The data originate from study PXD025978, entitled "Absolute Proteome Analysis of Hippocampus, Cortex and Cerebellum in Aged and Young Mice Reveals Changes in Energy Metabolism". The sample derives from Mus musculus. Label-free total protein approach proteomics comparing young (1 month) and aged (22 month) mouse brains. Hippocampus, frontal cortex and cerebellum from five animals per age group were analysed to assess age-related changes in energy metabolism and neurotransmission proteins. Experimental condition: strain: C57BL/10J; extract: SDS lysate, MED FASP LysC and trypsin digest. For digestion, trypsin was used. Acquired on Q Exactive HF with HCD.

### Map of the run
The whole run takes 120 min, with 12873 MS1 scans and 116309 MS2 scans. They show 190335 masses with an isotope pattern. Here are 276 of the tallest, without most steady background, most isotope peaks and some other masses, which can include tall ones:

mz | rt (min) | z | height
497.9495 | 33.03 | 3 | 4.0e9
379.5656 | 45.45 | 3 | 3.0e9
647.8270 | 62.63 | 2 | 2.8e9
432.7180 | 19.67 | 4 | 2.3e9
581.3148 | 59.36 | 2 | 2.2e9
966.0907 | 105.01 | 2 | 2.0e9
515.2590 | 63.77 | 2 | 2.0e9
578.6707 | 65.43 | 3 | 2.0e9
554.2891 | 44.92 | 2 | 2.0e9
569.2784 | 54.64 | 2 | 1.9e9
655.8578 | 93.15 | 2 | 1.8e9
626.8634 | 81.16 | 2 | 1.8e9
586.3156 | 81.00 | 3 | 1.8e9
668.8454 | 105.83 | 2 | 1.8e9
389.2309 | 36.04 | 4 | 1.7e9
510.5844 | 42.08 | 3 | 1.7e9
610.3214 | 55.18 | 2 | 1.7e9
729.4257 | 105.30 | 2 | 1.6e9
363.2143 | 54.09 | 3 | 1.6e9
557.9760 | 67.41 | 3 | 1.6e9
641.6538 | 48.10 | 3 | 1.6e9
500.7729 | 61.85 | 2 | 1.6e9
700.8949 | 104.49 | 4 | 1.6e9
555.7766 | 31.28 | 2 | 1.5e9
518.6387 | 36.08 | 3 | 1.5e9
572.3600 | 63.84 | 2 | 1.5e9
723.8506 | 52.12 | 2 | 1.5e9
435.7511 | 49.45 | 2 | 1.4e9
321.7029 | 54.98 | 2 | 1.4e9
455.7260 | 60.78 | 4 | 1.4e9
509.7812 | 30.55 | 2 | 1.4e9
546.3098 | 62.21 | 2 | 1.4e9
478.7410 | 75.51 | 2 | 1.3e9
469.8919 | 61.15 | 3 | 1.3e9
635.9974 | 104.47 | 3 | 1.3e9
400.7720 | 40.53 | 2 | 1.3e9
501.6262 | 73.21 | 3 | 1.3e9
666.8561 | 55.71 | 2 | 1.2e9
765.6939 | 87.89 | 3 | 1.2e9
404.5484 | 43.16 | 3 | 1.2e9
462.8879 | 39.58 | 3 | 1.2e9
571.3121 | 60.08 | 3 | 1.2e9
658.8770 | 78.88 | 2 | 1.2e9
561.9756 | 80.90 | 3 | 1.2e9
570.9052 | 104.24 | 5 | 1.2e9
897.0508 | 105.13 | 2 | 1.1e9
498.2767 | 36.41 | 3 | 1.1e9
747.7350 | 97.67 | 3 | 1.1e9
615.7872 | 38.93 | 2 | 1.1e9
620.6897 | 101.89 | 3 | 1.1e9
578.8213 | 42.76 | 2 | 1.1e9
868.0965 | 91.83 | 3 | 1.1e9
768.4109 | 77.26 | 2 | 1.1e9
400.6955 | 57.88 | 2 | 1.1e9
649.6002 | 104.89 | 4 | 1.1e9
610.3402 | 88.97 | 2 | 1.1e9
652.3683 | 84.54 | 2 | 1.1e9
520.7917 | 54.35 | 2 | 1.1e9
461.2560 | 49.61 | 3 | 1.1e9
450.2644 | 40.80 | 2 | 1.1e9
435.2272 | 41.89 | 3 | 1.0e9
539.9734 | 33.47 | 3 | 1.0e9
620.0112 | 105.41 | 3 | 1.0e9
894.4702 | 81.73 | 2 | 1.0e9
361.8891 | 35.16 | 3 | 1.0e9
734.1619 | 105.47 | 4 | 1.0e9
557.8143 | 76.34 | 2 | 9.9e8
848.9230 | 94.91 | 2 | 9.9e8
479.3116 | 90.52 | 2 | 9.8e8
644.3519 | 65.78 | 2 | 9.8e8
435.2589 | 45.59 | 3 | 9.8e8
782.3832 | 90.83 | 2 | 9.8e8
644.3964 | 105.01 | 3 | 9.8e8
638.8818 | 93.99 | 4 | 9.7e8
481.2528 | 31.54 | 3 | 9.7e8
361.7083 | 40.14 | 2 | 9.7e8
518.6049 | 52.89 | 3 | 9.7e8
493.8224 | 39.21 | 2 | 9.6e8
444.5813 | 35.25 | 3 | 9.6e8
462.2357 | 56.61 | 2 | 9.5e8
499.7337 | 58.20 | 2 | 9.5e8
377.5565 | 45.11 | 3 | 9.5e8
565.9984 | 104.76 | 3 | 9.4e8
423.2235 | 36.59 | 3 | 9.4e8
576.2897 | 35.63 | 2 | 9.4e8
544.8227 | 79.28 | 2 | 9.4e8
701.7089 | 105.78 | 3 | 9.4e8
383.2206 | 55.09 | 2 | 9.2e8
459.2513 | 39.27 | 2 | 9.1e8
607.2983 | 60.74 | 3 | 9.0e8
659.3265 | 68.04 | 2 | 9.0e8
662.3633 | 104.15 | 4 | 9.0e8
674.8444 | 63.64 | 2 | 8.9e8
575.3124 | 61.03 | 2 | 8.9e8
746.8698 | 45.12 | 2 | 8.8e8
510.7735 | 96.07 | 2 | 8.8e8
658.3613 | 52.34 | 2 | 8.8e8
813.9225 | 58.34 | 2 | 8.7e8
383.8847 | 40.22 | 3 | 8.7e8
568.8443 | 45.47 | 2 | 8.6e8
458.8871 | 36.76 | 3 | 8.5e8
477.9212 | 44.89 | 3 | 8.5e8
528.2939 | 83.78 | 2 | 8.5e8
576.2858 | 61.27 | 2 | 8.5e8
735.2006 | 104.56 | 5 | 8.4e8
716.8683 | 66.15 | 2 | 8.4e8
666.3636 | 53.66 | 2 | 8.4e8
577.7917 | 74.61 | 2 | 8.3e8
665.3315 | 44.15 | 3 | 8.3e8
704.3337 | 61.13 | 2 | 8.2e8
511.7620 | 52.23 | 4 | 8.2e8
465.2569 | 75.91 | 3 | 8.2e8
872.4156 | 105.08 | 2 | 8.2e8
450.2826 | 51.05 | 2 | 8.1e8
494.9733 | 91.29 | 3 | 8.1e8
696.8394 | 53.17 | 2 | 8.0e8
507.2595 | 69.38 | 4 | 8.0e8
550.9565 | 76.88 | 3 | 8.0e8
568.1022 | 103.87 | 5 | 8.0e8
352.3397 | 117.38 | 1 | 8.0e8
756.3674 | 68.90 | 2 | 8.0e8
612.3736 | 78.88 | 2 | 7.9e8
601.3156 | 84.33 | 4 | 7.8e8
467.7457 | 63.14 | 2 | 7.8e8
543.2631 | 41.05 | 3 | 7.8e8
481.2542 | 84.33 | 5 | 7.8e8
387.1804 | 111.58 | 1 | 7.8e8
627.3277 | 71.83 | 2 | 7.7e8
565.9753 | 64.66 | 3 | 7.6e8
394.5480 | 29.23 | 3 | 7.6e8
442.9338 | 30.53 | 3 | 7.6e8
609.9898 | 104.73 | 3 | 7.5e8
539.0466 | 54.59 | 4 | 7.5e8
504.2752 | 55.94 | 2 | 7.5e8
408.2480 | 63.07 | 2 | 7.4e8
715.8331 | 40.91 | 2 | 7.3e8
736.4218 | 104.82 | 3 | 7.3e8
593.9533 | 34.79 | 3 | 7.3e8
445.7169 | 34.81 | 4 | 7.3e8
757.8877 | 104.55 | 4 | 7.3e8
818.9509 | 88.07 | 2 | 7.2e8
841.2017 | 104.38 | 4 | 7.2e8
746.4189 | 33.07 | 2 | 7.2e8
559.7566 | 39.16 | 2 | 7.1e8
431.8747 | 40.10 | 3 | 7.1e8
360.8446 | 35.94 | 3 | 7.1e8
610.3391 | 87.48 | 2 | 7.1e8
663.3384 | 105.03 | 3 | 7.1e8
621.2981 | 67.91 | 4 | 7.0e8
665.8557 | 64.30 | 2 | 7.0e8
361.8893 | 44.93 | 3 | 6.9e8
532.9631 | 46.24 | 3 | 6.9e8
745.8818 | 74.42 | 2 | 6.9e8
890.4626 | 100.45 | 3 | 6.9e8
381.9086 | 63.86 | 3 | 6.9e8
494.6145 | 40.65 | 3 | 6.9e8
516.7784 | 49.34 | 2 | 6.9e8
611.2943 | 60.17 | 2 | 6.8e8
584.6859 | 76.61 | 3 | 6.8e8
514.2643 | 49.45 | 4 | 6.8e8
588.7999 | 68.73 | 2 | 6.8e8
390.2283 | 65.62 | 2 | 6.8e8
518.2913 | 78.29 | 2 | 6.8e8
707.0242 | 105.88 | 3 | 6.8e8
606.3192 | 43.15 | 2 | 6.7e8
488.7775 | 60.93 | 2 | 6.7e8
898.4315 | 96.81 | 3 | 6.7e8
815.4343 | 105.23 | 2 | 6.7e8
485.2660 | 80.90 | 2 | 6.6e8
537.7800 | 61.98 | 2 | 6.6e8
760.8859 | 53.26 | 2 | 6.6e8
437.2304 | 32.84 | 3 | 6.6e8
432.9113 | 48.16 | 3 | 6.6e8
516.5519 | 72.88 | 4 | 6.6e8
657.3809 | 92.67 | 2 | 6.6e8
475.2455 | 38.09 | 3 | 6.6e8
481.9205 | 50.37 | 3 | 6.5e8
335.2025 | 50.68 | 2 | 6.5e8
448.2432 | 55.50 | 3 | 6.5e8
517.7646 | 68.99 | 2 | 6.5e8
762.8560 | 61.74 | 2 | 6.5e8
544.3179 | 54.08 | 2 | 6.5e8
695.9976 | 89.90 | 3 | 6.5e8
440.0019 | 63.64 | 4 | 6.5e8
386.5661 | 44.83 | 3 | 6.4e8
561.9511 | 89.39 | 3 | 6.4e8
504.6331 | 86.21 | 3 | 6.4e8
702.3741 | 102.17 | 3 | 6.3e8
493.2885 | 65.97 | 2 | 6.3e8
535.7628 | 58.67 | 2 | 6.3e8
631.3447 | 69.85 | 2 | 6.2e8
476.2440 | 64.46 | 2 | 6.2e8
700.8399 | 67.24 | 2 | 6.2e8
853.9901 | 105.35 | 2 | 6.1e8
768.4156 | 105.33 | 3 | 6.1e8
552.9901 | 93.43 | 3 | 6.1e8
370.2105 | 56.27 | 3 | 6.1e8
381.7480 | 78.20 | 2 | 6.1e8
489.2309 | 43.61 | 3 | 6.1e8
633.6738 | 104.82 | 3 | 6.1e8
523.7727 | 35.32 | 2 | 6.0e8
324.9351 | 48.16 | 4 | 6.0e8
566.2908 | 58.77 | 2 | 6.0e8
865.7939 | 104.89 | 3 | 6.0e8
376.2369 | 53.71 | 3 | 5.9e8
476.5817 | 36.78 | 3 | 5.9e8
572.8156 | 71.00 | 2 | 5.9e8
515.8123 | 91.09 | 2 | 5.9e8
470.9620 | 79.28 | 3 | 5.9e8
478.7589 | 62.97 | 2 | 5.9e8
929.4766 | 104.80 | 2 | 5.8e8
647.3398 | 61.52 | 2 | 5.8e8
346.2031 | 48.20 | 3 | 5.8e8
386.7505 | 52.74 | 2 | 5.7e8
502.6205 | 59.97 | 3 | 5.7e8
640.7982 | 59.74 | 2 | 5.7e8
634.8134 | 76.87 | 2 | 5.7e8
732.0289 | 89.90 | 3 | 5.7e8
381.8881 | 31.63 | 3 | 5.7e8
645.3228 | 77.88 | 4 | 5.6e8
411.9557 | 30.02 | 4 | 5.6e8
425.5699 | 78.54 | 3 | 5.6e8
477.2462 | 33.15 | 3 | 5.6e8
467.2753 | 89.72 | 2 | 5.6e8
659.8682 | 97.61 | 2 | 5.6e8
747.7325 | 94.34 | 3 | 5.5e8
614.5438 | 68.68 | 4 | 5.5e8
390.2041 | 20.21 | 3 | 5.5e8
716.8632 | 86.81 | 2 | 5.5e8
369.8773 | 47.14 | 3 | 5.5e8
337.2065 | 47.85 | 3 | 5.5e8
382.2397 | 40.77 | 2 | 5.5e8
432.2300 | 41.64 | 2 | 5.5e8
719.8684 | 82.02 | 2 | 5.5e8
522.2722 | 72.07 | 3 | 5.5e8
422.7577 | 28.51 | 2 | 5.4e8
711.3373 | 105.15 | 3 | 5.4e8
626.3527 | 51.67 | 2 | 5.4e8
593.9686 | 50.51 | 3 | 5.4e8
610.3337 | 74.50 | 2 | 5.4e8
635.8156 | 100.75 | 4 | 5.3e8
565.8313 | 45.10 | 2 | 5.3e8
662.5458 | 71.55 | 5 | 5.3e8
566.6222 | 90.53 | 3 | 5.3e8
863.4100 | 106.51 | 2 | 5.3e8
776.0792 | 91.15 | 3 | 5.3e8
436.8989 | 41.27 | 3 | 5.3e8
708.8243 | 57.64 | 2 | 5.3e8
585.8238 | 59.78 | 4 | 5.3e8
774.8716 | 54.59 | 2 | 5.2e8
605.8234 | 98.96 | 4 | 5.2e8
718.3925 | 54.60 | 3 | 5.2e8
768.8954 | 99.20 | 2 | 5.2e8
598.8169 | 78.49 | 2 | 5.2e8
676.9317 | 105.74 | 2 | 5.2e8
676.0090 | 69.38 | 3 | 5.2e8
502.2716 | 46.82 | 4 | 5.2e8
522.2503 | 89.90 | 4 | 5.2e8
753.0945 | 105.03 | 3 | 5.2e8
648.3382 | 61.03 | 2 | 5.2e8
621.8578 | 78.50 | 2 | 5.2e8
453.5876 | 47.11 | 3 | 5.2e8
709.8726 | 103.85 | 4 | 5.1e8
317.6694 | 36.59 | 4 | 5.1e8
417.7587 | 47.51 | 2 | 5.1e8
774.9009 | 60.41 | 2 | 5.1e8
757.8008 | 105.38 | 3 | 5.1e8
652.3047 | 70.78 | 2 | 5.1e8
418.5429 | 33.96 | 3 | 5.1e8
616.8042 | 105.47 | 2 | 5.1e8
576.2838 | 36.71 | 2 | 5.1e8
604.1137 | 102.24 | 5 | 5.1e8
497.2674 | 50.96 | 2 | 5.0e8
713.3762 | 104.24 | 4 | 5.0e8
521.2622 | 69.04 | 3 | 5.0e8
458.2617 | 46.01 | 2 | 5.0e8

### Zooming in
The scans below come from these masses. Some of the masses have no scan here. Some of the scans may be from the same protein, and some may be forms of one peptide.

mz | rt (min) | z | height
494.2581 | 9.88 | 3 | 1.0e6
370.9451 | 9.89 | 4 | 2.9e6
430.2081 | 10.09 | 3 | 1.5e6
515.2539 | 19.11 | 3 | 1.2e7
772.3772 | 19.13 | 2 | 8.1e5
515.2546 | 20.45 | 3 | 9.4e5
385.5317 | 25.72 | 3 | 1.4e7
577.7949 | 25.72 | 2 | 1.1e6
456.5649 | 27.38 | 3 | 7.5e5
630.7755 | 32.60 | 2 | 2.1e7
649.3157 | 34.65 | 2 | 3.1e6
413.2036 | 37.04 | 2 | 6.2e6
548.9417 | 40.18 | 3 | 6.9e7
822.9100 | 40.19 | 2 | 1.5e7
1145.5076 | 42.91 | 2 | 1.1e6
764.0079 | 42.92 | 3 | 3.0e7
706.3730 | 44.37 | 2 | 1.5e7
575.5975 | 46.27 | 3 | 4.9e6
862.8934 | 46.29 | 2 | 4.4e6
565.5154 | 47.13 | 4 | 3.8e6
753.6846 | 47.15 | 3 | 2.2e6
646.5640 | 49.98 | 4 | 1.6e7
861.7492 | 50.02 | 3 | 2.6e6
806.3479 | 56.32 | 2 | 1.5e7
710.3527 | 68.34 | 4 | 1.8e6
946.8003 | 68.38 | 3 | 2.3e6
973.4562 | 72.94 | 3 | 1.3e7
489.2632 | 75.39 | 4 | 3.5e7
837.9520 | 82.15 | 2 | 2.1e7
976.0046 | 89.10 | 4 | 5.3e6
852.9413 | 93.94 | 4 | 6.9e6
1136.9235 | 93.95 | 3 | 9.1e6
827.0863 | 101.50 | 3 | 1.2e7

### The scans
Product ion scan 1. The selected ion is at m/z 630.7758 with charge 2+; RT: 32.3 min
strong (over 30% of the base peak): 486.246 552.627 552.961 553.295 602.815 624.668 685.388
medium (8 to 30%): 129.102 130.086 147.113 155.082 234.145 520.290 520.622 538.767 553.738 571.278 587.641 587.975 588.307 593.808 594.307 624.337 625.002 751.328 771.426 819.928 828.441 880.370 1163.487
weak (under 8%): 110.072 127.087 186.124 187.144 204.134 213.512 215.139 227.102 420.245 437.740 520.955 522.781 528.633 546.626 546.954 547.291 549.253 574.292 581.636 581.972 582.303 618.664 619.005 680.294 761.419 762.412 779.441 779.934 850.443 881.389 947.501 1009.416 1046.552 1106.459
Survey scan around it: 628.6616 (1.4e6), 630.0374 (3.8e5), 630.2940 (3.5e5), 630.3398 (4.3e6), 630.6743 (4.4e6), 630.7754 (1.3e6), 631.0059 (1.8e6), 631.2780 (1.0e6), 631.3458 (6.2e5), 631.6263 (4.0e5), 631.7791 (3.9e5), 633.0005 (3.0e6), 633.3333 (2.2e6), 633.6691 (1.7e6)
Identified fragments:
m/z 147.113: y1
m/z 204.134: y2
m/z 549.253: y5
m/z 680.294: y6
m/z 751.328: y7
m/z 880.370: y8
m/z 1009.416: y9
m/z 1106.459: y10
m/z 553.738: y10^2
m/z 1163.487: y11
m/z 155.082: b2
m/z 129.102: y1-H2O
m/z 130.086: y1-NH3
m/z 186.124: y2-H2O
m/z 127.087: a2
Putative peptide: PGPEEAMSEEGK [0.90]
Source protein: Microtubule-associated protein 1A (Map1a, Q9QYR6)

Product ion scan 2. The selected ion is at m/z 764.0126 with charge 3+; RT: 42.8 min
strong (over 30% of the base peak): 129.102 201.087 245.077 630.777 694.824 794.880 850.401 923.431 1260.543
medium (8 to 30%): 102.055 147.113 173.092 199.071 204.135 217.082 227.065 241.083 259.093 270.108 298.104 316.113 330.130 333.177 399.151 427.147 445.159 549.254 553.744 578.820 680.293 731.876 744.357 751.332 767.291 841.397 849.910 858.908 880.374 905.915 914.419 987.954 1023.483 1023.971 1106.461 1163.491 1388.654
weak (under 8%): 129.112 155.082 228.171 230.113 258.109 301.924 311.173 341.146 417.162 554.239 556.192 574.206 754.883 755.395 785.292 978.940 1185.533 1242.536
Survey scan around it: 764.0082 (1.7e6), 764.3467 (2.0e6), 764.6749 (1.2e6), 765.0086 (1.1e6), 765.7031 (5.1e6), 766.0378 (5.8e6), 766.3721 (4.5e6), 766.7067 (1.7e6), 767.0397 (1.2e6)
Compared with scan 1, the neutral mass is about 1029.48 Da heavier. The peaks in common include that scan's y2, y5, y6, y7, y8, y10, y10^2 and y11.
Identified fragments:
m/z 147.113: y1
m/z 204.135: y2
m/z 333.177: y3
m/z 549.254: y5
m/z 680.293: y6
m/z 751.332: y7
m/z 880.374: y8
m/z 1106.461: y10
m/z 553.744: y10^2
m/z 1163.491: y11
m/z 1260.543: y12
m/z 630.777: y12^2
m/z 1388.654: y13
m/z 694.824: y13^2
m/z 744.357: y14^2
m/z 794.880: y15^2
m/z 858.908: y16^2
m/z 923.431: y17^2
m/z 987.954: y18^2
m/z 1023.483: y19^2
m/z 245.077: b2
m/z 316.113: b3
m/z 445.159: b4
m/z 574.206: b5
m/z 129.102: y1-H2O
m/z 1242.536: y12-H2O
m/z 849.910: y16-H2O^2
m/z 850.401: y16-NH3^2
m/z 914.419: y17-H2O^2
m/z 978.940: y18-H2O^2
m/z 227.065: b2-H2O
m/z 298.104: b3-H2O
m/z 427.147: b4-H2O
m/z 556.192: b5-H2O
m/z 785.292: b7-H2O
m/z 102.055: a1
m/z 217.082: a2
m/z 417.162: a4
m/z 155.082: int. PG
m/z 173.092: int. AE-CO
m/z 201.087: int. AE
m/z 228.171: int. VK
m/z 230.113: int. QT
m/z 241.083: int. EE-H2O
m/z 258.109: int. EQ
m/z 259.093: int. EE
m/z 330.130: int. AEE
Putative peptide: EDAEEQTVKPGPEEAMSEEGK [0.90]
Source protein: Microtubule-associated protein 1A (Map1a, Q9QYR6)

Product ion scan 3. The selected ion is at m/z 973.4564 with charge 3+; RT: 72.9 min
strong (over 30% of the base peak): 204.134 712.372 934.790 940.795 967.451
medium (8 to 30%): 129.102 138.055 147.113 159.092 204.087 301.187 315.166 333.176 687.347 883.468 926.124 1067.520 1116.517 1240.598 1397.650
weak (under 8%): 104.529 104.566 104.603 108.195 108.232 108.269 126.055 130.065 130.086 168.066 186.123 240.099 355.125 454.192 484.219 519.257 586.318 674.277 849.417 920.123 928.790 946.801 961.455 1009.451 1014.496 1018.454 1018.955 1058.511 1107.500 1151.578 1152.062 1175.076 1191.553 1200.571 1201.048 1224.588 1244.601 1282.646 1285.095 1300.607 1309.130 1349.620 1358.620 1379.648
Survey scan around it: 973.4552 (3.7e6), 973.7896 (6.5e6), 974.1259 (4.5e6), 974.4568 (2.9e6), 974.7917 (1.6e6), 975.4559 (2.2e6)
Identified fragments:
m/z 147.113: y1
m/z 204.134: y2
m/z 333.176: y3
m/z 519.257: y4
m/z 687.347: y6
m/z 883.468: y8
m/z 712.372: y13^2
m/z 849.417: y22^3
m/z 1018.454: b17^2
m/z 1116.517: b19^2
m/z 1200.571: b21^2
m/z 129.102: y1-H2O
m/z 130.086: y1-NH3
m/z 186.123: y2-H2O
m/z 315.166: y3-H2O
m/z 1175.076: y21-H3PO4^2
m/z 240.099: b2-H2O
m/z 355.125: b3-H2O
m/z 454.192: b4-H2O
m/z 1397.650: b12-H3PO4
m/z 1009.451: b17-H2O^2
m/z 1067.520: b19-H3PO4^2
m/z 1107.500: b19-H2O^2
m/z 1151.578: b21-H3PO4^2
m/z 1191.553: b21-H2O^2
m/z 1244.601: b22-H3PO4^2
m/z 1285.095: b22-NH3^2
m/z 1309.130: b23-H3PO4^2
m/z 1349.620: b23-NH3^2
m/z 940.795: parent-H3PO4^3
m/z 967.451: parent-H2O^3
m/z 484.219: int. PAWE
m/z 159.092: imm. W
m/z 1018.955: b17^2 iso1
Putative peptide: EQDVVQGWRETS[Phospho]PTRGEPVPAWEGK [0.50]; EQDVVQGWRET[Phospho]SPTRGEPVPAWEGK [0.10]
Too few site-determining ions to place the modification firmly.
Source protein: Microtubule-associated protein 1A (Map1a, Q9QYR6), if the peptide is right

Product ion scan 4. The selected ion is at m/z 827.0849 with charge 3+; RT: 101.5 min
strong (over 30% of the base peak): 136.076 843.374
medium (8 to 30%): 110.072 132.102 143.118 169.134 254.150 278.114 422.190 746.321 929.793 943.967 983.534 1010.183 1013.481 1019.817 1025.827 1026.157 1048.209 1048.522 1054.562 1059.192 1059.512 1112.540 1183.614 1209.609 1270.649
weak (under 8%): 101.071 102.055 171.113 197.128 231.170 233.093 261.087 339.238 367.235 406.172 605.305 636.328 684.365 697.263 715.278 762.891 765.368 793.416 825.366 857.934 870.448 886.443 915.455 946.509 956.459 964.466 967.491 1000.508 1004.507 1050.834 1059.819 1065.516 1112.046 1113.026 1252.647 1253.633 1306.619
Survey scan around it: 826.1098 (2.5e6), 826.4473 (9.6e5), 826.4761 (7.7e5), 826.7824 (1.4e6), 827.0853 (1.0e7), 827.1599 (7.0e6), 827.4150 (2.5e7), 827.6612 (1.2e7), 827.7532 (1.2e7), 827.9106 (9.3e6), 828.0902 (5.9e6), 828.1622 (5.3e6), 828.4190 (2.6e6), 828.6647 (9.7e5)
Identified fragments:
m/z 746.321: y6
m/z 843.374: y7
m/z 422.190: y7^2
m/z 956.459: y8
m/z 1013.481: y9
m/z 1112.540: y10
m/z 1209.609: y11
m/z 605.305: y11^2
m/z 171.113: b2
m/z 684.365: b6
m/z 870.448: b7
m/z 983.534: b8
m/z 1054.562: b9
m/z 1183.614: b10
m/z 1270.649: b11
m/z 825.366: y7-H2O
m/z 967.491: y17-H2O^2
m/z 143.118: a2
m/z 169.134: int. PV-CO
m/z 197.128: int. PV
m/z 254.150: int. PVG
m/z 367.235: int. PVGL
m/z 102.055: imm. E
Putative peptide: GLEVERWLAESPVGLPPEEEDK [0.99]
Source protein: Microtubule-associated protein 1A (Map1a, Q9QYR6)

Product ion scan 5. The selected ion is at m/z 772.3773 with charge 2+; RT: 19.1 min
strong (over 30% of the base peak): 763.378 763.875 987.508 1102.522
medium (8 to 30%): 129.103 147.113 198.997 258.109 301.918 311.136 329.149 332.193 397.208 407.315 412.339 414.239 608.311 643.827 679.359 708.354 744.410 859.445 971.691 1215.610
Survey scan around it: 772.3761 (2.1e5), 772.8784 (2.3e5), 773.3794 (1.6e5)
Identified fragments:
m/z 147.113: y1
m/z 332.193: y3
m/z 744.410: y7
m/z 859.445: y8
m/z 987.508: y9
m/z 1102.522: y10
m/z 1215.610: y11
m/z 608.311: y11^2
m/z 643.827: y12^2
m/z 258.109: b3
m/z 329.149: b4
m/z 129.103: y1-H2O
m/z 311.136: b4-H2O
m/z 763.378: parent-H2O^2
m/z 763.875: parent-NH3^2
Putative peptide: EGAALDQDNRAAGQK [0.99]
Source protein: Microtubule-associated protein 1A (Map1a, Q9QYR6)

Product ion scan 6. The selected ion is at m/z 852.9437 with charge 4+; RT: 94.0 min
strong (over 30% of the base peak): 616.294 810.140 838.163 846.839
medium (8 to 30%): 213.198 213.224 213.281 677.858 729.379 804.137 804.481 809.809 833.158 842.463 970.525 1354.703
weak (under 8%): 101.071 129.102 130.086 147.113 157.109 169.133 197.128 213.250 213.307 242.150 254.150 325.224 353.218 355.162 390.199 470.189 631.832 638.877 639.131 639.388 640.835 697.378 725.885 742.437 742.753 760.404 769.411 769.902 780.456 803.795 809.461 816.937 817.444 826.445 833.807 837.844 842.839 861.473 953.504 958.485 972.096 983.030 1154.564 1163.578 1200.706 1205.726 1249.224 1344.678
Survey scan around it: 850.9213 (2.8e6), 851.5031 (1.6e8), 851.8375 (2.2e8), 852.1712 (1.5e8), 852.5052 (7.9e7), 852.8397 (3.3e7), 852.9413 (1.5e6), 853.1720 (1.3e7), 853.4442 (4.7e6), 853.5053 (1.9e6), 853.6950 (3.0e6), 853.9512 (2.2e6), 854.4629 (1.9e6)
Identified fragments:
m/z 147.113: y1
m/z 390.199: y3
m/z 616.294: y5
m/z 729.379: y6
m/z 842.463: y7
m/z 970.525: y8
m/z 1344.678: y12
m/z 197.128: b2
m/z 640.835: b12^2
m/z 697.378: b13^2
m/z 725.885: b14^2
m/z 769.411: b15^2
m/z 861.473: b17^2
m/z 1163.578: b24^2
m/z 129.102: y1-H2O
m/z 130.086: y1-NH3
m/z 953.504: y8-NH3
m/z 631.832: b12-H2O^2
m/z 760.404: b15-H2O^2
m/z 816.937: b16-H2O^2
m/z 1154.564: b24-H2O^2
m/z 169.133: a2
m/z 242.150: int. LAG
m/z 355.162: int. PEQ
m/z 470.189: int. PEQD
m/z 101.071: imm. Q
m/z 817.444: b16-H2O^2 iso1
Putative peptide: VPLSRSPQAQDTLGSLAGGQTGCTIQLLPEQDK [0.90]
Source protein: Microtubule-associated protein 1A (Map1a, Q9QYR6)

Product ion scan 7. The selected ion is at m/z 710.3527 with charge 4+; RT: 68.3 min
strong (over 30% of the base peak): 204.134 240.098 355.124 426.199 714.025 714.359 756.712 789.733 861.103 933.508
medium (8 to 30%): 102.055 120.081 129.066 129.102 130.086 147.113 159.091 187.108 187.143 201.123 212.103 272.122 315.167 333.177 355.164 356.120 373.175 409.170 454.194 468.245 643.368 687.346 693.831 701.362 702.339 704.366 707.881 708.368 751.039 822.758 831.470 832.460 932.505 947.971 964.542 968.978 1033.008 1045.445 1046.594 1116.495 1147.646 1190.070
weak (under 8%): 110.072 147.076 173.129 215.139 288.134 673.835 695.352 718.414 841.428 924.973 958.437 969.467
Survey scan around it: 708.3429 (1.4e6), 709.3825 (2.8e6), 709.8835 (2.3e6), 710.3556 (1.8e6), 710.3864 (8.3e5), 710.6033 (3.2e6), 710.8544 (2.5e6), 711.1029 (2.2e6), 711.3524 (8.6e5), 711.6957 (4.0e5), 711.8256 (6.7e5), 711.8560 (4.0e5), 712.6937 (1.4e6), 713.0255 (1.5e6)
Identified fragments:
m/z 147.113: y1
m/z 204.134: y2
m/z 333.177: y3
m/z 687.346: y6
m/z 714.025: y19^3
m/z 756.712: y20^3
m/z 789.733: y21^3
m/z 822.758: y22^3
m/z 861.103: y23^3
m/z 129.102: y1-H2O
m/z 130.086: y1-NH3
m/z 187.108: y2-NH3
m/z 315.167: y3-H2O
m/z 1033.008: y18-H2O^2
m/z 240.098: b2-H2O
m/z 355.124: b3-H2O
m/z 454.194: b4-H2O
m/z 969.467: b17-H2O^2
m/z 102.055: a1
m/z 159.091: imm. W
m/z 714.359: y19^3 iso1
Putative peptide: EQDVVQGWRETSPTRGEPVPAWEGK [0.90]
Source protein: Microtubule-associated protein 1A (Map1a, Q9QYR6)

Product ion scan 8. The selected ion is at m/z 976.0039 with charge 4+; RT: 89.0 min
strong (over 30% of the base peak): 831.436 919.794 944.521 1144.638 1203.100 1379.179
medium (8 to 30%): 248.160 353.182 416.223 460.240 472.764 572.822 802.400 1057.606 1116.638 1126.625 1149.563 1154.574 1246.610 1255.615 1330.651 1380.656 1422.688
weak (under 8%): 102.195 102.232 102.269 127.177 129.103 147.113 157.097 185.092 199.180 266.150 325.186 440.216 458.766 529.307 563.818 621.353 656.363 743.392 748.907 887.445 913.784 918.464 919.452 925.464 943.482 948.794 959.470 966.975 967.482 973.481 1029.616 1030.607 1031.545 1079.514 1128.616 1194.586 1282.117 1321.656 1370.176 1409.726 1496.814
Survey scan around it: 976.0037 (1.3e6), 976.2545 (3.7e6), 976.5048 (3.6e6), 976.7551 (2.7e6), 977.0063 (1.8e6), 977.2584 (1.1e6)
Identified fragments:
m/z 147.113: y1
m/z 248.160: y2
m/z 460.240: y4
m/z 656.363: y6
m/z 743.392: y7
m/z 1154.574: y11
m/z 925.464: y18^2
m/z 1203.100: y23^2
m/z 802.400: y23^3
m/z 1246.610: y24^2
m/z 1282.117: y25^2
m/z 1330.651: y26^2
m/z 887.445: y26^3
m/z 1379.179: y27^2
m/z 919.794: y27^3
m/z 1422.688: y28^2
m/z 948.794: y28^3
m/z 831.436: b7
m/z 416.223: b7^2
m/z 944.521: b8
m/z 472.764: b8^2
m/z 1057.606: b9
m/z 529.307: b9^2
m/z 1144.638: b10
m/z 572.822: b10^2
m/z 621.353: b11^2
m/z 1496.814: b14
m/z 748.907: b14^2
m/z 129.103: y1-H2O
m/z 1194.586: y23-NH3^2
m/z 1321.656: y26-H2O^2
m/z 1370.176: y27-H2O^2
m/z 1126.625: b10-H2O
m/z 563.818: b10-H2O^2
m/z 967.482: b18-NH3^2
m/z 1029.616: a9
m/z 1116.638: a10
m/z 157.097: int. SP-CO
m/z 185.092: int. SP
m/z 266.150: int. PPA
m/z 353.182: int. SPPA
Putative peptide: LTRSPFEIISPPASPPEMTGQRVPSAPGQESPVPDTK [0.90]
Source protein: Microtubule-associated protein 1A (Map1a, Q9QYR6)

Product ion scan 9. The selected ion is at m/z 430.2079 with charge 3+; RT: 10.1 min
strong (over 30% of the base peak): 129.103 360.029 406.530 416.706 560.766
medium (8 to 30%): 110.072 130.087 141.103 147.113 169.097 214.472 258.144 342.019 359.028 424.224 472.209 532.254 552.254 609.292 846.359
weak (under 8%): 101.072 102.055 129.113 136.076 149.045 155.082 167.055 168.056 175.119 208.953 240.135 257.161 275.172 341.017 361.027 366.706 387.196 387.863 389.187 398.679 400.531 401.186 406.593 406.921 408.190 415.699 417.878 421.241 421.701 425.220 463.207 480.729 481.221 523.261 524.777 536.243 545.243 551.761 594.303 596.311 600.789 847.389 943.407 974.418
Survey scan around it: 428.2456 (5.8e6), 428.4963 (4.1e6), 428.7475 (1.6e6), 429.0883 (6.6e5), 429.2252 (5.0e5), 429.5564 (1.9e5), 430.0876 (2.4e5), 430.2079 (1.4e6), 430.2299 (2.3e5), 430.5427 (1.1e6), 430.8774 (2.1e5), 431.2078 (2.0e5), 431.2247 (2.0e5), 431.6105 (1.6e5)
Identified fragments:
m/z 147.113: y1
m/z 275.172: y2
m/z 366.706: y6^2
m/z 532.254: y9^2
m/z 560.766: y10^2
m/z 609.292: y11^2
m/z 406.530: y11^3
m/z 169.097: b2
m/z 129.103: y1-H2O
m/z 130.087: y1-NH3
m/z 257.161: y2-H2O
m/z 258.144: y2-NH3
m/z 551.761: y10-H2O^2
m/z 552.254: y10-NH3^2
m/z 141.103: a2
m/z 101.072: imm. Q
m/z 102.055: imm. E
m/z 129.113: imm. R
Putative peptide: APGSEDRATEQK [0.90]
Source protein: Microtubule-associated protein 1A (Map1a, Q9QYR6)

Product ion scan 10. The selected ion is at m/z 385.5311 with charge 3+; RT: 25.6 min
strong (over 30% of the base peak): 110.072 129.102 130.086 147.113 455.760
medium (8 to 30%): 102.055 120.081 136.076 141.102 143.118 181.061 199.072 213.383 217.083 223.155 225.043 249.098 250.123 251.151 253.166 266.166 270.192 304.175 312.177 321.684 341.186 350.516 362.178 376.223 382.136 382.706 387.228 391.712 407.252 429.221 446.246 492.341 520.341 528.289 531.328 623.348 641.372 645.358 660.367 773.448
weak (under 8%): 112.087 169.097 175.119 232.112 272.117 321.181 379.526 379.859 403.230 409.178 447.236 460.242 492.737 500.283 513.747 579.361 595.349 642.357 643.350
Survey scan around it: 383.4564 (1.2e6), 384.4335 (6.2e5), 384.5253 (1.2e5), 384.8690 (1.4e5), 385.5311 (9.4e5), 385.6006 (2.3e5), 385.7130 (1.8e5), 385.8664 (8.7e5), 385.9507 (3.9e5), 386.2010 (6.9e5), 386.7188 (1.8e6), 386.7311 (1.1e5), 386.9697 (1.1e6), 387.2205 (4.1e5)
Identified fragments:
m/z 147.113: y1
m/z 531.328: y4
m/z 266.166: y4^2
m/z 660.367: y5
m/z 773.448: y6
m/z 387.228: y6^2
m/z 455.760: y7^2
m/z 304.175: y7^3
m/z 382.136: b3
m/z 129.102: y1-H2O
m/z 130.086: y1-NH3
m/z 642.357: y5-H2O
m/z 321.684: y5-H2O^2
m/z 217.083: a2
m/z 379.526: parent-H2O^3
m/z 379.859: parent-NH3^3
m/z 102.055: imm. E
m/z 110.072: imm. H
m/z 112.087: imm. R-NH3
Putative peptide: DEHLELRDK [0.99]
Source protein: Microtubule-associated protein 1A (Map1a, Q9QYR6)

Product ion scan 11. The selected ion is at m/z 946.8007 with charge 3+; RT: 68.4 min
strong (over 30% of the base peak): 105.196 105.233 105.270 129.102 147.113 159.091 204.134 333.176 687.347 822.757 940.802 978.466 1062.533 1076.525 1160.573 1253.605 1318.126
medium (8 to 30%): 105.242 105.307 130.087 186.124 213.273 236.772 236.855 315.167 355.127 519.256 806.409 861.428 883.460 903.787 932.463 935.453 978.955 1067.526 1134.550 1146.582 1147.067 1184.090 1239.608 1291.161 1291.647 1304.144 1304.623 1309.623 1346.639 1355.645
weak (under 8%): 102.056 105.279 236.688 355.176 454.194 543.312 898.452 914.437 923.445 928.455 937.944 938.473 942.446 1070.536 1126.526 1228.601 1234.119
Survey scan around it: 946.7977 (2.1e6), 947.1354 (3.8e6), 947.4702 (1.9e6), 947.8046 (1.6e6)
Same neutral mass as scan 7, in a different charge state and at about the same time. Shared peaks include scan 7's y1, y2, y3, y6 and y22^3.
Identified fragments:
m/z 147.113: y1
m/z 204.134: y2
m/z 333.176: y3
m/z 519.256: y4
m/z 687.347: y6
m/z 883.460: y8
m/z 806.409: y15^2
m/z 1070.536: y19^2
m/z 1134.550: y20^2
m/z 1184.090: y21^2
m/z 822.757: y22^3
m/z 1291.161: y23^2
m/z 903.787: y24^3
m/z 942.446: b8
m/z 978.466: b17^2
m/z 1076.525: b19^2
m/z 1160.573: b21^2
m/z 1253.605: b22^2
m/z 1318.126: b23^2
m/z 1346.639: b24^2
m/z 129.102: y1-H2O
m/z 130.087: y1-NH3
m/z 186.124: y2-H2O
m/z 315.167: y3-H2O
m/z 355.127: b3-H2O
m/z 454.194: b4-H2O
m/z 1067.526: b19-H2O^2
m/z 1309.623: b23-NH3^2
m/z 102.056: a1
m/z 914.437: a8
m/z 940.802: parent-H2O^3
m/z 355.176: int. PAW
m/z 159.091: imm. W
Putative peptide: EQDVVQGWRETSPTRGEPVPAWEGK [0.99]
Source protein: Microtubule-associated protein 1A (Map1a, Q9QYR6)

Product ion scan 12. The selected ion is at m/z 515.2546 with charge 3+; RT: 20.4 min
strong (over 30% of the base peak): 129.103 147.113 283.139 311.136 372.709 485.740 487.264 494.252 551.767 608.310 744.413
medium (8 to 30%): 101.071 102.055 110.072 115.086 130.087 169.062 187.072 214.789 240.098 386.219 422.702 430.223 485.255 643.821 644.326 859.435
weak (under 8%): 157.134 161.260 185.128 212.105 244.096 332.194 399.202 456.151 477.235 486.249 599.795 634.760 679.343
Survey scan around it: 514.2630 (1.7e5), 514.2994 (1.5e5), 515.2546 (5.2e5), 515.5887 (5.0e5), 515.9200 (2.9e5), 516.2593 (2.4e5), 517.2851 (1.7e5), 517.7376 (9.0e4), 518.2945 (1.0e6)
Same neutral mass as scan 5, at another charge. Shared peaks include that scan's y1, y3, y7, y8, y11^2 and y12^2.
Identified fragments:
m/z 147.113: y1
m/z 332.194: y3
m/z 744.413: y7
m/z 372.709: y7^2
m/z 859.435: y8
m/z 430.223: y8^2
m/z 494.252: y9^2
m/z 551.767: y10^2
m/z 608.310: y11^2
m/z 643.821: y12^2
m/z 679.343: y13^2
m/z 187.072: b2
m/z 129.103: y1-H2O
m/z 130.087: y1-NH3
m/z 485.255: y9-H2O^2
m/z 485.740: y9-NH3^2
m/z 599.795: y11-NH3^2
m/z 169.062: b2-H2O
m/z 240.098: b3-H2O
m/z 311.136: b4-H2O
m/z 102.055: a1
m/z 157.134: int. AL-CO
m/z 185.128: int. AL
m/z 101.071: imm. Q
Putative peptide: EGAALDQDNRAAGQK [0.99]
Source protein: Microtubule-associated protein 1A (Map1a, Q9QYR6)

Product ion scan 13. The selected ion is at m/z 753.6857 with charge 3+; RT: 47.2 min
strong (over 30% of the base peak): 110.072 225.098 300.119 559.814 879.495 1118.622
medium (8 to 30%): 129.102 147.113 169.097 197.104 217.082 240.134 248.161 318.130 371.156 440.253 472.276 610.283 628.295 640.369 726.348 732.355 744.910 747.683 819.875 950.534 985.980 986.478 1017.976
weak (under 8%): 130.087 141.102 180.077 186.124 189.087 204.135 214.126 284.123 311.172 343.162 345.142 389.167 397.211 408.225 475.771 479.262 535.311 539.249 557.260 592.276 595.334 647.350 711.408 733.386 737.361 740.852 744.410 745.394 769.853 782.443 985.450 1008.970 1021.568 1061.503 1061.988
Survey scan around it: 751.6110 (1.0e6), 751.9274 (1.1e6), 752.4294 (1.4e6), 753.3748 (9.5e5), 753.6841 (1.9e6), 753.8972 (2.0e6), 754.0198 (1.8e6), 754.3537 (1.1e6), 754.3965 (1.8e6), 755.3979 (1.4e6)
Identified fragments:
m/z 147.113: y1
m/z 248.161: y2
m/z 535.311: y5
m/z 737.361: y7
m/z 985.450: y9
m/z 819.875: y16^2
m/z 1017.976: y20^2
m/z 225.098: b2
m/z 129.102: y1-H2O
m/z 130.087: y1-NH3
m/z 985.980: y20-CH4SO^2
m/z 1008.970: y20-H2O^2
m/z 197.104: a2
m/z 732.355: parent-CH4SO^3
m/z 747.683: parent-H2O^3
m/z 284.123: int. PGE
m/z 371.156: int. SPGE
m/z 397.211: int. PGEI
m/z 110.072: imm. H
m/z 986.478: y20-CH4SO^2 iso1
Putative peptide: HSPGEITGPGGHFM[Oxidation]TSDSSLTK [0.90]
Source protein: Microtubule-associated protein 1A (Map1a, Q9QYR6)
Looks chimeric with: SETAPAAPAAPAPVEK (2+), giving b2 217.082, b3 318.130, b4 389.167, y4 472.276, b6 557.260, b7 628.295, y6 640.369, y7 711.408, y8 782.443, y9 879.495, y10 950.534, y11 1021.568, y12 1118.622

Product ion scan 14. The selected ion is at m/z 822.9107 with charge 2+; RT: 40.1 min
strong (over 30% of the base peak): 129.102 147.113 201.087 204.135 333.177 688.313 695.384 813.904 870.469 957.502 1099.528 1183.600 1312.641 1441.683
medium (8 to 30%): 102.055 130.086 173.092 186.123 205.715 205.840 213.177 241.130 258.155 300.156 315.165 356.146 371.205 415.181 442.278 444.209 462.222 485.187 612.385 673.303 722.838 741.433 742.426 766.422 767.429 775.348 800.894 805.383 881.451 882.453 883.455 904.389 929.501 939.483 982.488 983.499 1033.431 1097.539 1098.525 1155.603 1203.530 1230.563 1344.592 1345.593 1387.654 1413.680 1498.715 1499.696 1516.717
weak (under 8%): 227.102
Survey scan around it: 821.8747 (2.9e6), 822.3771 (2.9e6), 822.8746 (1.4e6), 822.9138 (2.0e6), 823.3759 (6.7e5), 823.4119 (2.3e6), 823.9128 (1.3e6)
Identified fragments:
m/z 147.113: y1
m/z 204.135: y2
m/z 333.177: y3
m/z 462.222: y4
m/z 688.313: y6
m/z 775.348: y7
m/z 904.389: y8
m/z 1033.431: y9
m/z 1203.530: y11
m/z 1387.654: y13
m/z 258.155: b2
m/z 442.278: b4
m/z 612.385: b6
m/z 741.433: b7
m/z 870.469: b8
m/z 957.502: b9
m/z 1183.600: b11
m/z 1312.641: b12
m/z 1441.683: b13
m/z 1498.715: b14
m/z 129.102: y1-H2O
m/z 130.086: y1-NH3
m/z 186.123: y2-H2O
m/z 315.165: y3-H2O
m/z 444.209: y4-H2O
m/z 241.130: b2-NH3
m/z 939.483: b9-H2O
m/z 929.501: a9
m/z 1155.603: a11
m/z 1413.680: a13
m/z 813.904: parent-H2O^2
m/z 227.102: int. PE
m/z 300.156: int. GLE
m/z 356.146: int. PEE
m/z 485.187: int. PEEE
m/z 102.055: imm. E
Putative peptide: TRALGLEESPEEEGK [0.99]
Source protein: Microtubule-associated protein 1A (Map1a, Q9QYR6)

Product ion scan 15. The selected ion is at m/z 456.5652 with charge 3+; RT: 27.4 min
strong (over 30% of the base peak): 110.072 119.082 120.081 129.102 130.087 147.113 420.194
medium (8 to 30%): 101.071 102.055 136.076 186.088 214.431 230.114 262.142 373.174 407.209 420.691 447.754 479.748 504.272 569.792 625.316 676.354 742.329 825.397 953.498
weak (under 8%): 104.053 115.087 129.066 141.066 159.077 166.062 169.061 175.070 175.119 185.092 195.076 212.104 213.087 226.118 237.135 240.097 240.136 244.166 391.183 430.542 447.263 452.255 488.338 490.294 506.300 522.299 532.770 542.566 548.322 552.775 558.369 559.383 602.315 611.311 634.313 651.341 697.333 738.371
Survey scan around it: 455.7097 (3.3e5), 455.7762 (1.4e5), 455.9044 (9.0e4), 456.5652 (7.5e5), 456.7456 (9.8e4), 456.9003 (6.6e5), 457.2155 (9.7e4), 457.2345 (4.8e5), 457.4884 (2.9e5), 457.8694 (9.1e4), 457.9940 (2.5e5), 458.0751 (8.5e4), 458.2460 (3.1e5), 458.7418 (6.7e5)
Identified fragments:
m/z 147.113: y1
m/z 262.142: y2
m/z 391.183: y3
m/z 504.272: y4
m/z 651.341: y5
m/z 738.371: y6
m/z 825.397: y7
m/z 953.498: y8
m/z 569.792: y10^2
m/z 230.114: b2
m/z 129.102: y1-H2O
m/z 130.087: y1-NH3
m/z 373.174: y3-H2O
m/z 634.313: y5-NH3
m/z 532.770: y9-NH3^2
m/z 625.316: y11-NH3^2
m/z 212.104: b2-H2O
m/z 213.087: b2-NH3
m/z 101.071: imm. Q
m/z 102.055: imm. E
m/z 120.081: imm. F
Putative peptide: TQGQKSSFLEDK [0.99]
Source protein: Microtubule-associated protein 1A (Map1a, Q9QYR6)

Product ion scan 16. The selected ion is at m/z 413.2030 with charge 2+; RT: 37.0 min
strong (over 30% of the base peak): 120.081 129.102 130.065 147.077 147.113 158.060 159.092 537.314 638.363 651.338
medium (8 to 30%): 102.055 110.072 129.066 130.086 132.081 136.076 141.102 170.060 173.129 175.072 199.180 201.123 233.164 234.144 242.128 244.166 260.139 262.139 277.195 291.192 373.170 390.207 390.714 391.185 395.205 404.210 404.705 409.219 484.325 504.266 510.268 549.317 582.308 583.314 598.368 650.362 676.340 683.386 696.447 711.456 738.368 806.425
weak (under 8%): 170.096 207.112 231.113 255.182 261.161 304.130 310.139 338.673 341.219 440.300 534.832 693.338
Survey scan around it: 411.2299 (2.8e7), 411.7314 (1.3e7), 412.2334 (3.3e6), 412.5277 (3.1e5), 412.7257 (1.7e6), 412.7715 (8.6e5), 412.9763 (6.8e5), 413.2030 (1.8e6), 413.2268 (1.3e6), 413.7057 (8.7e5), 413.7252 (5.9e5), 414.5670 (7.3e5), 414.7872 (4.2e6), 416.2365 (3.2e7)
Against scan 15, the neutral mass is about 542.28 Da lighter. Recurring here: that scan's y1, y2, y3, y4, y5 and y6.
Identified fragments:
m/z 147.113: y1
m/z 262.139: y2
m/z 391.185: y3
m/z 504.266: y4
m/z 651.338: y5
m/z 738.368: y6
m/z 175.072: b2
m/z 129.102: y1-H2O
m/z 130.086: y1-NH3
m/z 373.170: y3-H2O
m/z 304.130: b3-H2O
m/z 147.077: a2
m/z 102.055: imm. E
m/z 120.081: imm. F
Putative peptide: SSFLEDK [0.99]
Source protein: Microtubule-associated protein 1A (Map1a, Q9QYR6)

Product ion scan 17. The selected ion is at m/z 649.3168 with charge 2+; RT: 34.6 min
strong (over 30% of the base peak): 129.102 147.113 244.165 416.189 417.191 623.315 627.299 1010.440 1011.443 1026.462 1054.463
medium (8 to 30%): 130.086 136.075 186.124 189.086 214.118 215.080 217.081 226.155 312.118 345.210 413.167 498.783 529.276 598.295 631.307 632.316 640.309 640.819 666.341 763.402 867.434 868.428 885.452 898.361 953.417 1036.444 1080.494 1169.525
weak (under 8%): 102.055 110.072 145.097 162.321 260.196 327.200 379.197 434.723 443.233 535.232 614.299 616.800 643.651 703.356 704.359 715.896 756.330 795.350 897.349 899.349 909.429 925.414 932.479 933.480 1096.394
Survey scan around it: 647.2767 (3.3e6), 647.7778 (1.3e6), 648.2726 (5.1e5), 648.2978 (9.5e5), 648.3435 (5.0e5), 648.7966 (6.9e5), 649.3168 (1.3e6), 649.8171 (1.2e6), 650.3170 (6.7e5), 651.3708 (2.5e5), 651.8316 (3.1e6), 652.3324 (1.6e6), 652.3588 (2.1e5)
Identified fragments:
m/z 147.113: y1
m/z 244.165: y2
m/z 345.210: y3
m/z 885.452: y8
m/z 443.233: y8^2
m/z 529.276: y10^2
m/z 312.118: b3
m/z 413.167: b4
m/z 953.417: b9
m/z 1054.463: b10
m/z 129.102: y1-H2O
m/z 130.086: y1-NH3
m/z 226.155: y2-H2O
m/z 327.200: y3-H2O
m/z 614.299: y6-H2O
m/z 868.428: y8-NH3
m/z 434.723: y8-NH3^2
m/z 417.191: b8-NH3^2
m/z 1036.444: b10-H2O
m/z 925.414: a9
m/z 1026.462: a10
m/z 640.309: parent-H2O^2
m/z 102.055: imm. E
Putative peptide: [Gln->pyro-Glu]-QEATPRSPCTPK [0.99]
Source protein: Microtubule-associated protein 1A (Map1a, Q9QYR6)

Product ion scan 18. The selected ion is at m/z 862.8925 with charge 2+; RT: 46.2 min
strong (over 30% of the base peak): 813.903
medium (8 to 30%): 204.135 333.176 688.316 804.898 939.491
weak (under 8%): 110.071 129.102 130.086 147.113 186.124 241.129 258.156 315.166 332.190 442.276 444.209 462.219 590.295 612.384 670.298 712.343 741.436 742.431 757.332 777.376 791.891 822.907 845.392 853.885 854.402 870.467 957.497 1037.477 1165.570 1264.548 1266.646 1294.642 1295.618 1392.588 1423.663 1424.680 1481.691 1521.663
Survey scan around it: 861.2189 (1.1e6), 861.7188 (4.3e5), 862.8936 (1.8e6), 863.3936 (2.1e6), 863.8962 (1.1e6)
Against scan 14, the neutral mass is about 79.96 Da heavier. The peaks in common include that scan's b6, b7, b8, y1, y2, y3, y4 and y6. Shifted by that mass: that scan's b9 to 1037.477, b12 to 1392.588, b13 to 1521.663.
Identified fragments:
m/z 147.113: y1
m/z 204.135: y2
m/z 333.176: y3
m/z 462.219: y4
m/z 688.316: y6
m/z 258.156: b2
m/z 442.276: b4
m/z 612.384: b6
m/z 741.436: b7
m/z 870.467: b8
m/z 1037.477: b9
m/z 1392.588: b12
m/z 1521.663: b13
m/z 129.102: y1-H2O
m/z 130.086: y1-NH3
m/z 186.124: y2-H2O
m/z 315.166: y3-H2O
m/z 444.209: y4-H2O
m/z 670.298: y6-H2O
m/z 757.332: y7-H3PO4
m/z 241.129: b2-NH3
m/z 939.491: b9-H3PO4
m/z 1165.570: b11-H3PO4
m/z 1294.642: b12-H3PO4
m/z 1423.663: b13-H3PO4
m/z 712.343: b13-H3PO4^2
m/z 813.903: parent-H3PO4^2
m/z 853.885: parent-H2O^2
Putative peptide: TRALGLEES[Phospho]PEEEGK [0.99]
Source protein: Microtubule-associated protein 1A (Map1a, Q9QYR6)

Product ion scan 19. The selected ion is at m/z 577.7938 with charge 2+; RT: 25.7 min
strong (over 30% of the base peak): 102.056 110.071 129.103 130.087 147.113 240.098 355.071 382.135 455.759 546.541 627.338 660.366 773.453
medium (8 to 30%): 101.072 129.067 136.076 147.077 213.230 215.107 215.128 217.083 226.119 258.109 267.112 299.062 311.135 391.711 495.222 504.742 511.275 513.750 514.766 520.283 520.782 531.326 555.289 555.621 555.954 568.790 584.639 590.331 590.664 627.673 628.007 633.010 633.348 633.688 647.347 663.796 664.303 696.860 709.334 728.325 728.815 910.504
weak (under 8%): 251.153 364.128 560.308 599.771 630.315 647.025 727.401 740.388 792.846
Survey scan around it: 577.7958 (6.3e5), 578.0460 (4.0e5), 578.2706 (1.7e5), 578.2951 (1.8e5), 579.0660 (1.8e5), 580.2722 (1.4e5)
The same neutral mass as scan 10, at another charge and at about the same time. Shared peaks include scan 10's b3, y1, y4, y5, y6 and y7^2.
Identified fragments:
m/z 147.113: y1
m/z 531.326: y4
m/z 660.366: y5
m/z 773.453: y6
m/z 910.504: y7
m/z 455.759: y7^2
m/z 520.283: y8^2
m/z 382.135: b3
m/z 495.222: b4
m/z 504.742: b8^2
m/z 129.103: y1-H2O
m/z 130.087: y1-NH3
m/z 511.275: y8-H2O^2
m/z 364.128: b3-H2O
m/z 217.083: a2
m/z 568.790: parent-H2O^2
m/z 251.153: int. HL
m/z 102.056: imm. E
m/z 110.071: imm. H
m/z 520.782: y8^2 iso1
Putative peptide: DEHLELRDK [0.99]
Source protein: Microtubule-associated protein 1A (Map1a, Q9QYR6)

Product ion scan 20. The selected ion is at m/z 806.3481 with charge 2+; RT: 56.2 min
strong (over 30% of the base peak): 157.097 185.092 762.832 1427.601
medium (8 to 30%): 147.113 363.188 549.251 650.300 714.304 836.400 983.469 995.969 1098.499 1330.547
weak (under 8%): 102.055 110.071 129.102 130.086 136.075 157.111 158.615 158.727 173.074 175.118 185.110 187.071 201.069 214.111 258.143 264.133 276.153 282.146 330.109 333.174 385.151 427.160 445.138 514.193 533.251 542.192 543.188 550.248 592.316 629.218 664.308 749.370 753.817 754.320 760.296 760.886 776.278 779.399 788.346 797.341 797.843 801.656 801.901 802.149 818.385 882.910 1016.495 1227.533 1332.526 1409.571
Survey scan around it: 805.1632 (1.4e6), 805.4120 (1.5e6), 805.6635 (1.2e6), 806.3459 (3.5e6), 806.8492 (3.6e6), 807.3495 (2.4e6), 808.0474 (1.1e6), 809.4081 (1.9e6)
Identified fragments:
m/z 147.113: y1
m/z 276.153: y2
m/z 363.188: y3
m/z 549.251: y5
m/z 650.300: y6
m/z 749.370: y7
m/z 836.400: y8
m/z 983.469: y9
m/z 1098.499: y10
m/z 1227.533: y11
m/z 1330.547: y12
m/z 1427.601: y13
m/z 714.304: y13^2
m/z 762.832: y14^2
m/z 185.092: b2
m/z 282.146: b3
m/z 385.151: b4
m/z 514.193: b5
m/z 629.218: b6
m/z 129.102: y1-H2O
m/z 130.086: y1-NH3
m/z 258.143: y2-H2O
m/z 818.385: y8-H2O
m/z 753.817: y14-H2O^2
m/z 754.320: y14-NH3^2
m/z 264.133: b3-H2O
m/z 157.097: a2
m/z 797.341: parent-H2O^2
m/z 173.074: int. PC-CO
m/z 187.071: int. GE
m/z 201.069: int. PC
m/z 445.138: int. PCED
m/z 542.192: int. PPCED
m/z 102.055: imm. E
m/z 797.843: parent-H2O^2 iso1
Putative peptide: SPPCEDFSVTGESEK [0.99]
Source protein: Microtubule-associated protein 1A (Map1a, Q9QYR6)

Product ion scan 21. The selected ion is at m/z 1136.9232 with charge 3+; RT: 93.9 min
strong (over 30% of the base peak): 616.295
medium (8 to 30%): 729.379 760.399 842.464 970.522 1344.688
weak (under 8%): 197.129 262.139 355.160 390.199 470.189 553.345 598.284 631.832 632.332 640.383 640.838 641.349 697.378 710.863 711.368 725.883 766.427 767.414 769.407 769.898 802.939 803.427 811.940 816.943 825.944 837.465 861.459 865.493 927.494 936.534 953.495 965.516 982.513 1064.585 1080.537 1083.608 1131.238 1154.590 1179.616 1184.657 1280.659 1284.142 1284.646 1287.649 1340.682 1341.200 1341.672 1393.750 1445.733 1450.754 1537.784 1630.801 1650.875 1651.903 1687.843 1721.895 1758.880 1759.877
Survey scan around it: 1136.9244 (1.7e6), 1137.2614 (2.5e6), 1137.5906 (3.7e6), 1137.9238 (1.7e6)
The same neutral mass as scan 6, at another charge and at about the same time. Shared peaks include scan 6's b15^2, b17^2, y3, y5, y6, y7, y8 and y12.
Identified fragments:
m/z 262.139: y2
m/z 390.199: y3
m/z 616.295: y5
m/z 729.379: y6
m/z 842.464: y7
m/z 970.522: y8
m/z 1083.608: y9
m/z 1184.657: y10
m/z 1287.649: y11
m/z 1344.688: y12
m/z 1445.733: y13
m/z 1630.801: y15
m/z 1687.843: y16
m/z 1758.880: y17
m/z 197.129: b2
m/z 553.345: b5
m/z 640.383: b6
m/z 865.493: b8
m/z 936.534: b9
m/z 1064.585: b10
m/z 1179.616: b11
m/z 1280.659: b12
m/z 640.838: b12^2
m/z 1393.750: b13
m/z 697.378: b13^2
m/z 1450.754: b14
m/z 725.883: b14^2
m/z 1537.784: b15
m/z 769.407: b15^2
m/z 1650.875: b16
m/z 825.944: b16^2
m/z 1721.895: b17
m/z 861.459: b17^2
m/z 982.513: b20^2
m/z 1284.142: b26^2
m/z 1340.682: b27^2
m/z 598.284: y5-H2O
m/z 711.368: y6-H2O
m/z 953.495: y8-NH3
m/z 631.832: b12-H2O^2
m/z 632.332: b12-NH3^2
m/z 760.399: b15-H2O^2
m/z 816.943: b16-H2O^2
m/z 1154.590: b24-H2O^2
m/z 1131.238: parent-NH3^3
m/z 355.160: int. PEQ
m/z 470.189: int. PEQD
m/z 1284.646: b26^2 iso1
m/z 1759.877: y17 iso1
Putative peptide: VPLSRSPQAQDTLGSLAGGQTGCTIQLLPEQDK [0.99]
Source protein: Microtubule-associated protein 1A (Map1a, Q9QYR6)

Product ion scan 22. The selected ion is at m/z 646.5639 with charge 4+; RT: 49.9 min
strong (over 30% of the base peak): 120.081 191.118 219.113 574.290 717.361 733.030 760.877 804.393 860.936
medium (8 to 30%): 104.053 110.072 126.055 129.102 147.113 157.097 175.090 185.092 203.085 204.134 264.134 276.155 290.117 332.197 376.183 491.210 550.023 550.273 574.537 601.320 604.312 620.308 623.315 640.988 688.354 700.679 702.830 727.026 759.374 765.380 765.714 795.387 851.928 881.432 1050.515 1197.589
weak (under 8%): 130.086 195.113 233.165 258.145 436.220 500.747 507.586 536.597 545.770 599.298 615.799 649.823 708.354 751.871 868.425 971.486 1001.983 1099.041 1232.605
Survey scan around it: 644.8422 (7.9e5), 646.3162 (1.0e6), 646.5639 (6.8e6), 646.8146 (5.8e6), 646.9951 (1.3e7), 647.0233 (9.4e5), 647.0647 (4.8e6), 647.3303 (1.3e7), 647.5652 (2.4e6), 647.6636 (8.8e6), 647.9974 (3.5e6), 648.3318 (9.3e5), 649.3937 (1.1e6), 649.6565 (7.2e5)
Identified fragments:
m/z 147.113: y1
m/z 276.155: y2
m/z 601.320: y5
m/z 688.354: y6
m/z 1197.589: y10
m/z 599.298: y10^2
m/z 649.823: y11^2
m/z 881.432: y16^2
m/z 620.308: y17^3
m/z 1001.983: y19^2
m/z 1050.515: y20^2
m/z 700.679: y20^3
m/z 1099.041: y21^2
m/z 733.030: y21^3
m/z 765.380: y22^3
m/z 574.290: y22^4
m/z 203.085: b2
m/z 290.117: b3
m/z 727.026: b22^3
m/z 129.102: y1-H2O
m/z 130.086: y1-NH3
m/z 258.145: y2-H2O
m/z 175.090: a2
m/z 436.220: int. PPPSG
m/z 104.053: imm. M
m/z 110.072: imm. H
m/z 120.081: imm. F
m/z 574.537: y22^4 iso1
m/z 765.714: y22^3 iso1
Putative peptide: MASPPPSGPPSAAHTPFHQSPVEEK [0.99]
Source protein: Microtubule-associated protein 1A (Map1a, Q9QYR6)

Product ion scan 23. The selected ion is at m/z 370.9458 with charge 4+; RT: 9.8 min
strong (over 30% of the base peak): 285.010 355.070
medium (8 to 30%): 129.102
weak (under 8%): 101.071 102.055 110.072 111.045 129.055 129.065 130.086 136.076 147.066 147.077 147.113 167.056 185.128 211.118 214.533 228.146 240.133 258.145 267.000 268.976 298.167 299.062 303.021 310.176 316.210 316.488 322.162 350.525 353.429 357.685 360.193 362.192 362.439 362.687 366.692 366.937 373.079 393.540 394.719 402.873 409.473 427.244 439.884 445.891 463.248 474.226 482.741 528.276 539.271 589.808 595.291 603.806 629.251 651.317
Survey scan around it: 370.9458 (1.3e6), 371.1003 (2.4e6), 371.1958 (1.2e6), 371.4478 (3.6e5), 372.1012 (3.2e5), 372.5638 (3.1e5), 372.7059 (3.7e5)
Identified fragments:
m/z 147.113: y1
m/z 394.719: y6^2
m/z 463.248: y7^2
m/z 228.146: b2
m/z 427.244: b4
m/z 482.741: b8^2
m/z 322.162: b8^3
m/z 603.806: b10^2
m/z 402.873: b10^3
m/z 129.102: y1-H2O
m/z 130.086: y1-NH3
m/z 258.145: y2-NH3
m/z 211.118: b2-NH3
m/z 474.226: b8-NH3^2
m/z 595.291: b10-NH3^2
m/z 366.692: parent-NH3^4
m/z 101.071: imm. Q
m/z 102.055: imm. E
m/z 110.072: imm. H
Putative peptide: ARAQEHRDLEQK [0.99]
Source protein: Microtubule-associated protein 1A (Map1a, Q9QYR6)

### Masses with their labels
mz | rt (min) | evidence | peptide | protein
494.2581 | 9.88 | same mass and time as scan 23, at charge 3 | ARAQEHRDLEQK | Map1a
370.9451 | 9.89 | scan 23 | ARAQEHRDLEQK | Map1a
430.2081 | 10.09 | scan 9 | APGSEDRATEQK | Map1a
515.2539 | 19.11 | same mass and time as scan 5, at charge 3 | EGAALDQDNRAAGQK | Map1a
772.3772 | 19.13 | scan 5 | EGAALDQDNRAAGQK | Map1a
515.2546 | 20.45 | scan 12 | EGAALDQDNRAAGQK | Map1a
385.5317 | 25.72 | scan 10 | DEHLELRDK | Map1a
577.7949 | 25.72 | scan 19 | DEHLELRDK | Map1a
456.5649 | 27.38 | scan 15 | TQGQKSSFLEDK | Map1a
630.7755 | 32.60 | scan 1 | PGPEEAMSEEGK | Map1a
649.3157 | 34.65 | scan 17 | [Gln->pyro-Glu]-QEATPRSPCTPK | Map1a
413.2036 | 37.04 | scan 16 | SSFLEDK | Map1a
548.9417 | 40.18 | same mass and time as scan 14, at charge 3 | TRALGLEESPEEEGK | Map1a
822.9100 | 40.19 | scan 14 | TRALGLEESPEEEGK | Map1a
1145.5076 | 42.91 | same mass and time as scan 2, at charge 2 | EDAEEQTVKPGPEEAMSEEGK | Map1a
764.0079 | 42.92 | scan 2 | EDAEEQTVKPGPEEAMSEEGK | Map1a
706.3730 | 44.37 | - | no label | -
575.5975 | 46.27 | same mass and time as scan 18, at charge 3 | TRALGLEES[Phospho]PEEEGK | Map1a
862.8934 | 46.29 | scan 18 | TRALGLEES[Phospho]PEEEGK | Map1a
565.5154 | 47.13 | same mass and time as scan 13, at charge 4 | HSPGEITGPGGHFM[Oxidation]TSDSSLTK | Map1a
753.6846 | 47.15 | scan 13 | HSPGEITGPGGHFM[Oxidation]TSDSSLTK | Map1a
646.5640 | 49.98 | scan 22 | MASPPPSGPPSAAHTPFHQSPVEEK | Map1a
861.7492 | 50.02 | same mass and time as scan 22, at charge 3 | MASPPPSGPPSAAHTPFHQSPVEEK | Map1a
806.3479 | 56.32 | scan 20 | SPPCEDFSVTGESEK | Map1a
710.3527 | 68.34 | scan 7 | EQDVVQGWRETSPTRGEPVPAWEGK | Map1a
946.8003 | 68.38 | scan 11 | EQDVVQGWRETSPTRGEPVPAWEGK | Map1a
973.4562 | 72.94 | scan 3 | EQDVVQGWRETS[Phospho]PTRGEPVPAWEGK (only a guess) | Map1a, if the peptide is right
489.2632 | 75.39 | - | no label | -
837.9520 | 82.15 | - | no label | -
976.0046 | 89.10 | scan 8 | LTRSPFEIISPPASPPEMTGQRVPSAPGQESPVPDTK | Map1a
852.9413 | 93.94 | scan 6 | VPLSRSPQAQDTLGSLAGGQTGCTIQLLPEQDK | Map1a
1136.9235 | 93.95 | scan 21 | VPLSRSPQAQDTLGSLAGGQTGCTIQLLPEQDK | Map1a
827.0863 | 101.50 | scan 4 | GLEVERWLAESPVGLPPEEEDK | Map1a

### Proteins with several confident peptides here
- Scans 1, 2, 4, 5, 6, 7, 8, 9, 10, 11, 12, 13, 14, 15, 16, 17, 18, 19, 20, 21, 22 and 23: 17 peptides of Microtubule-associated protein 1A (Map1a, Q9QYR6). These scans cover residues 908-922, 989-1013, 1036-1089, 1153-1164, 1288-1309, 1330-1341, 1451-1471, 1533-1547, 1556-1567, 1598-1612, 1623-1647 and 1737-1795 of its 2776 residues. Scan 3 may belong here too.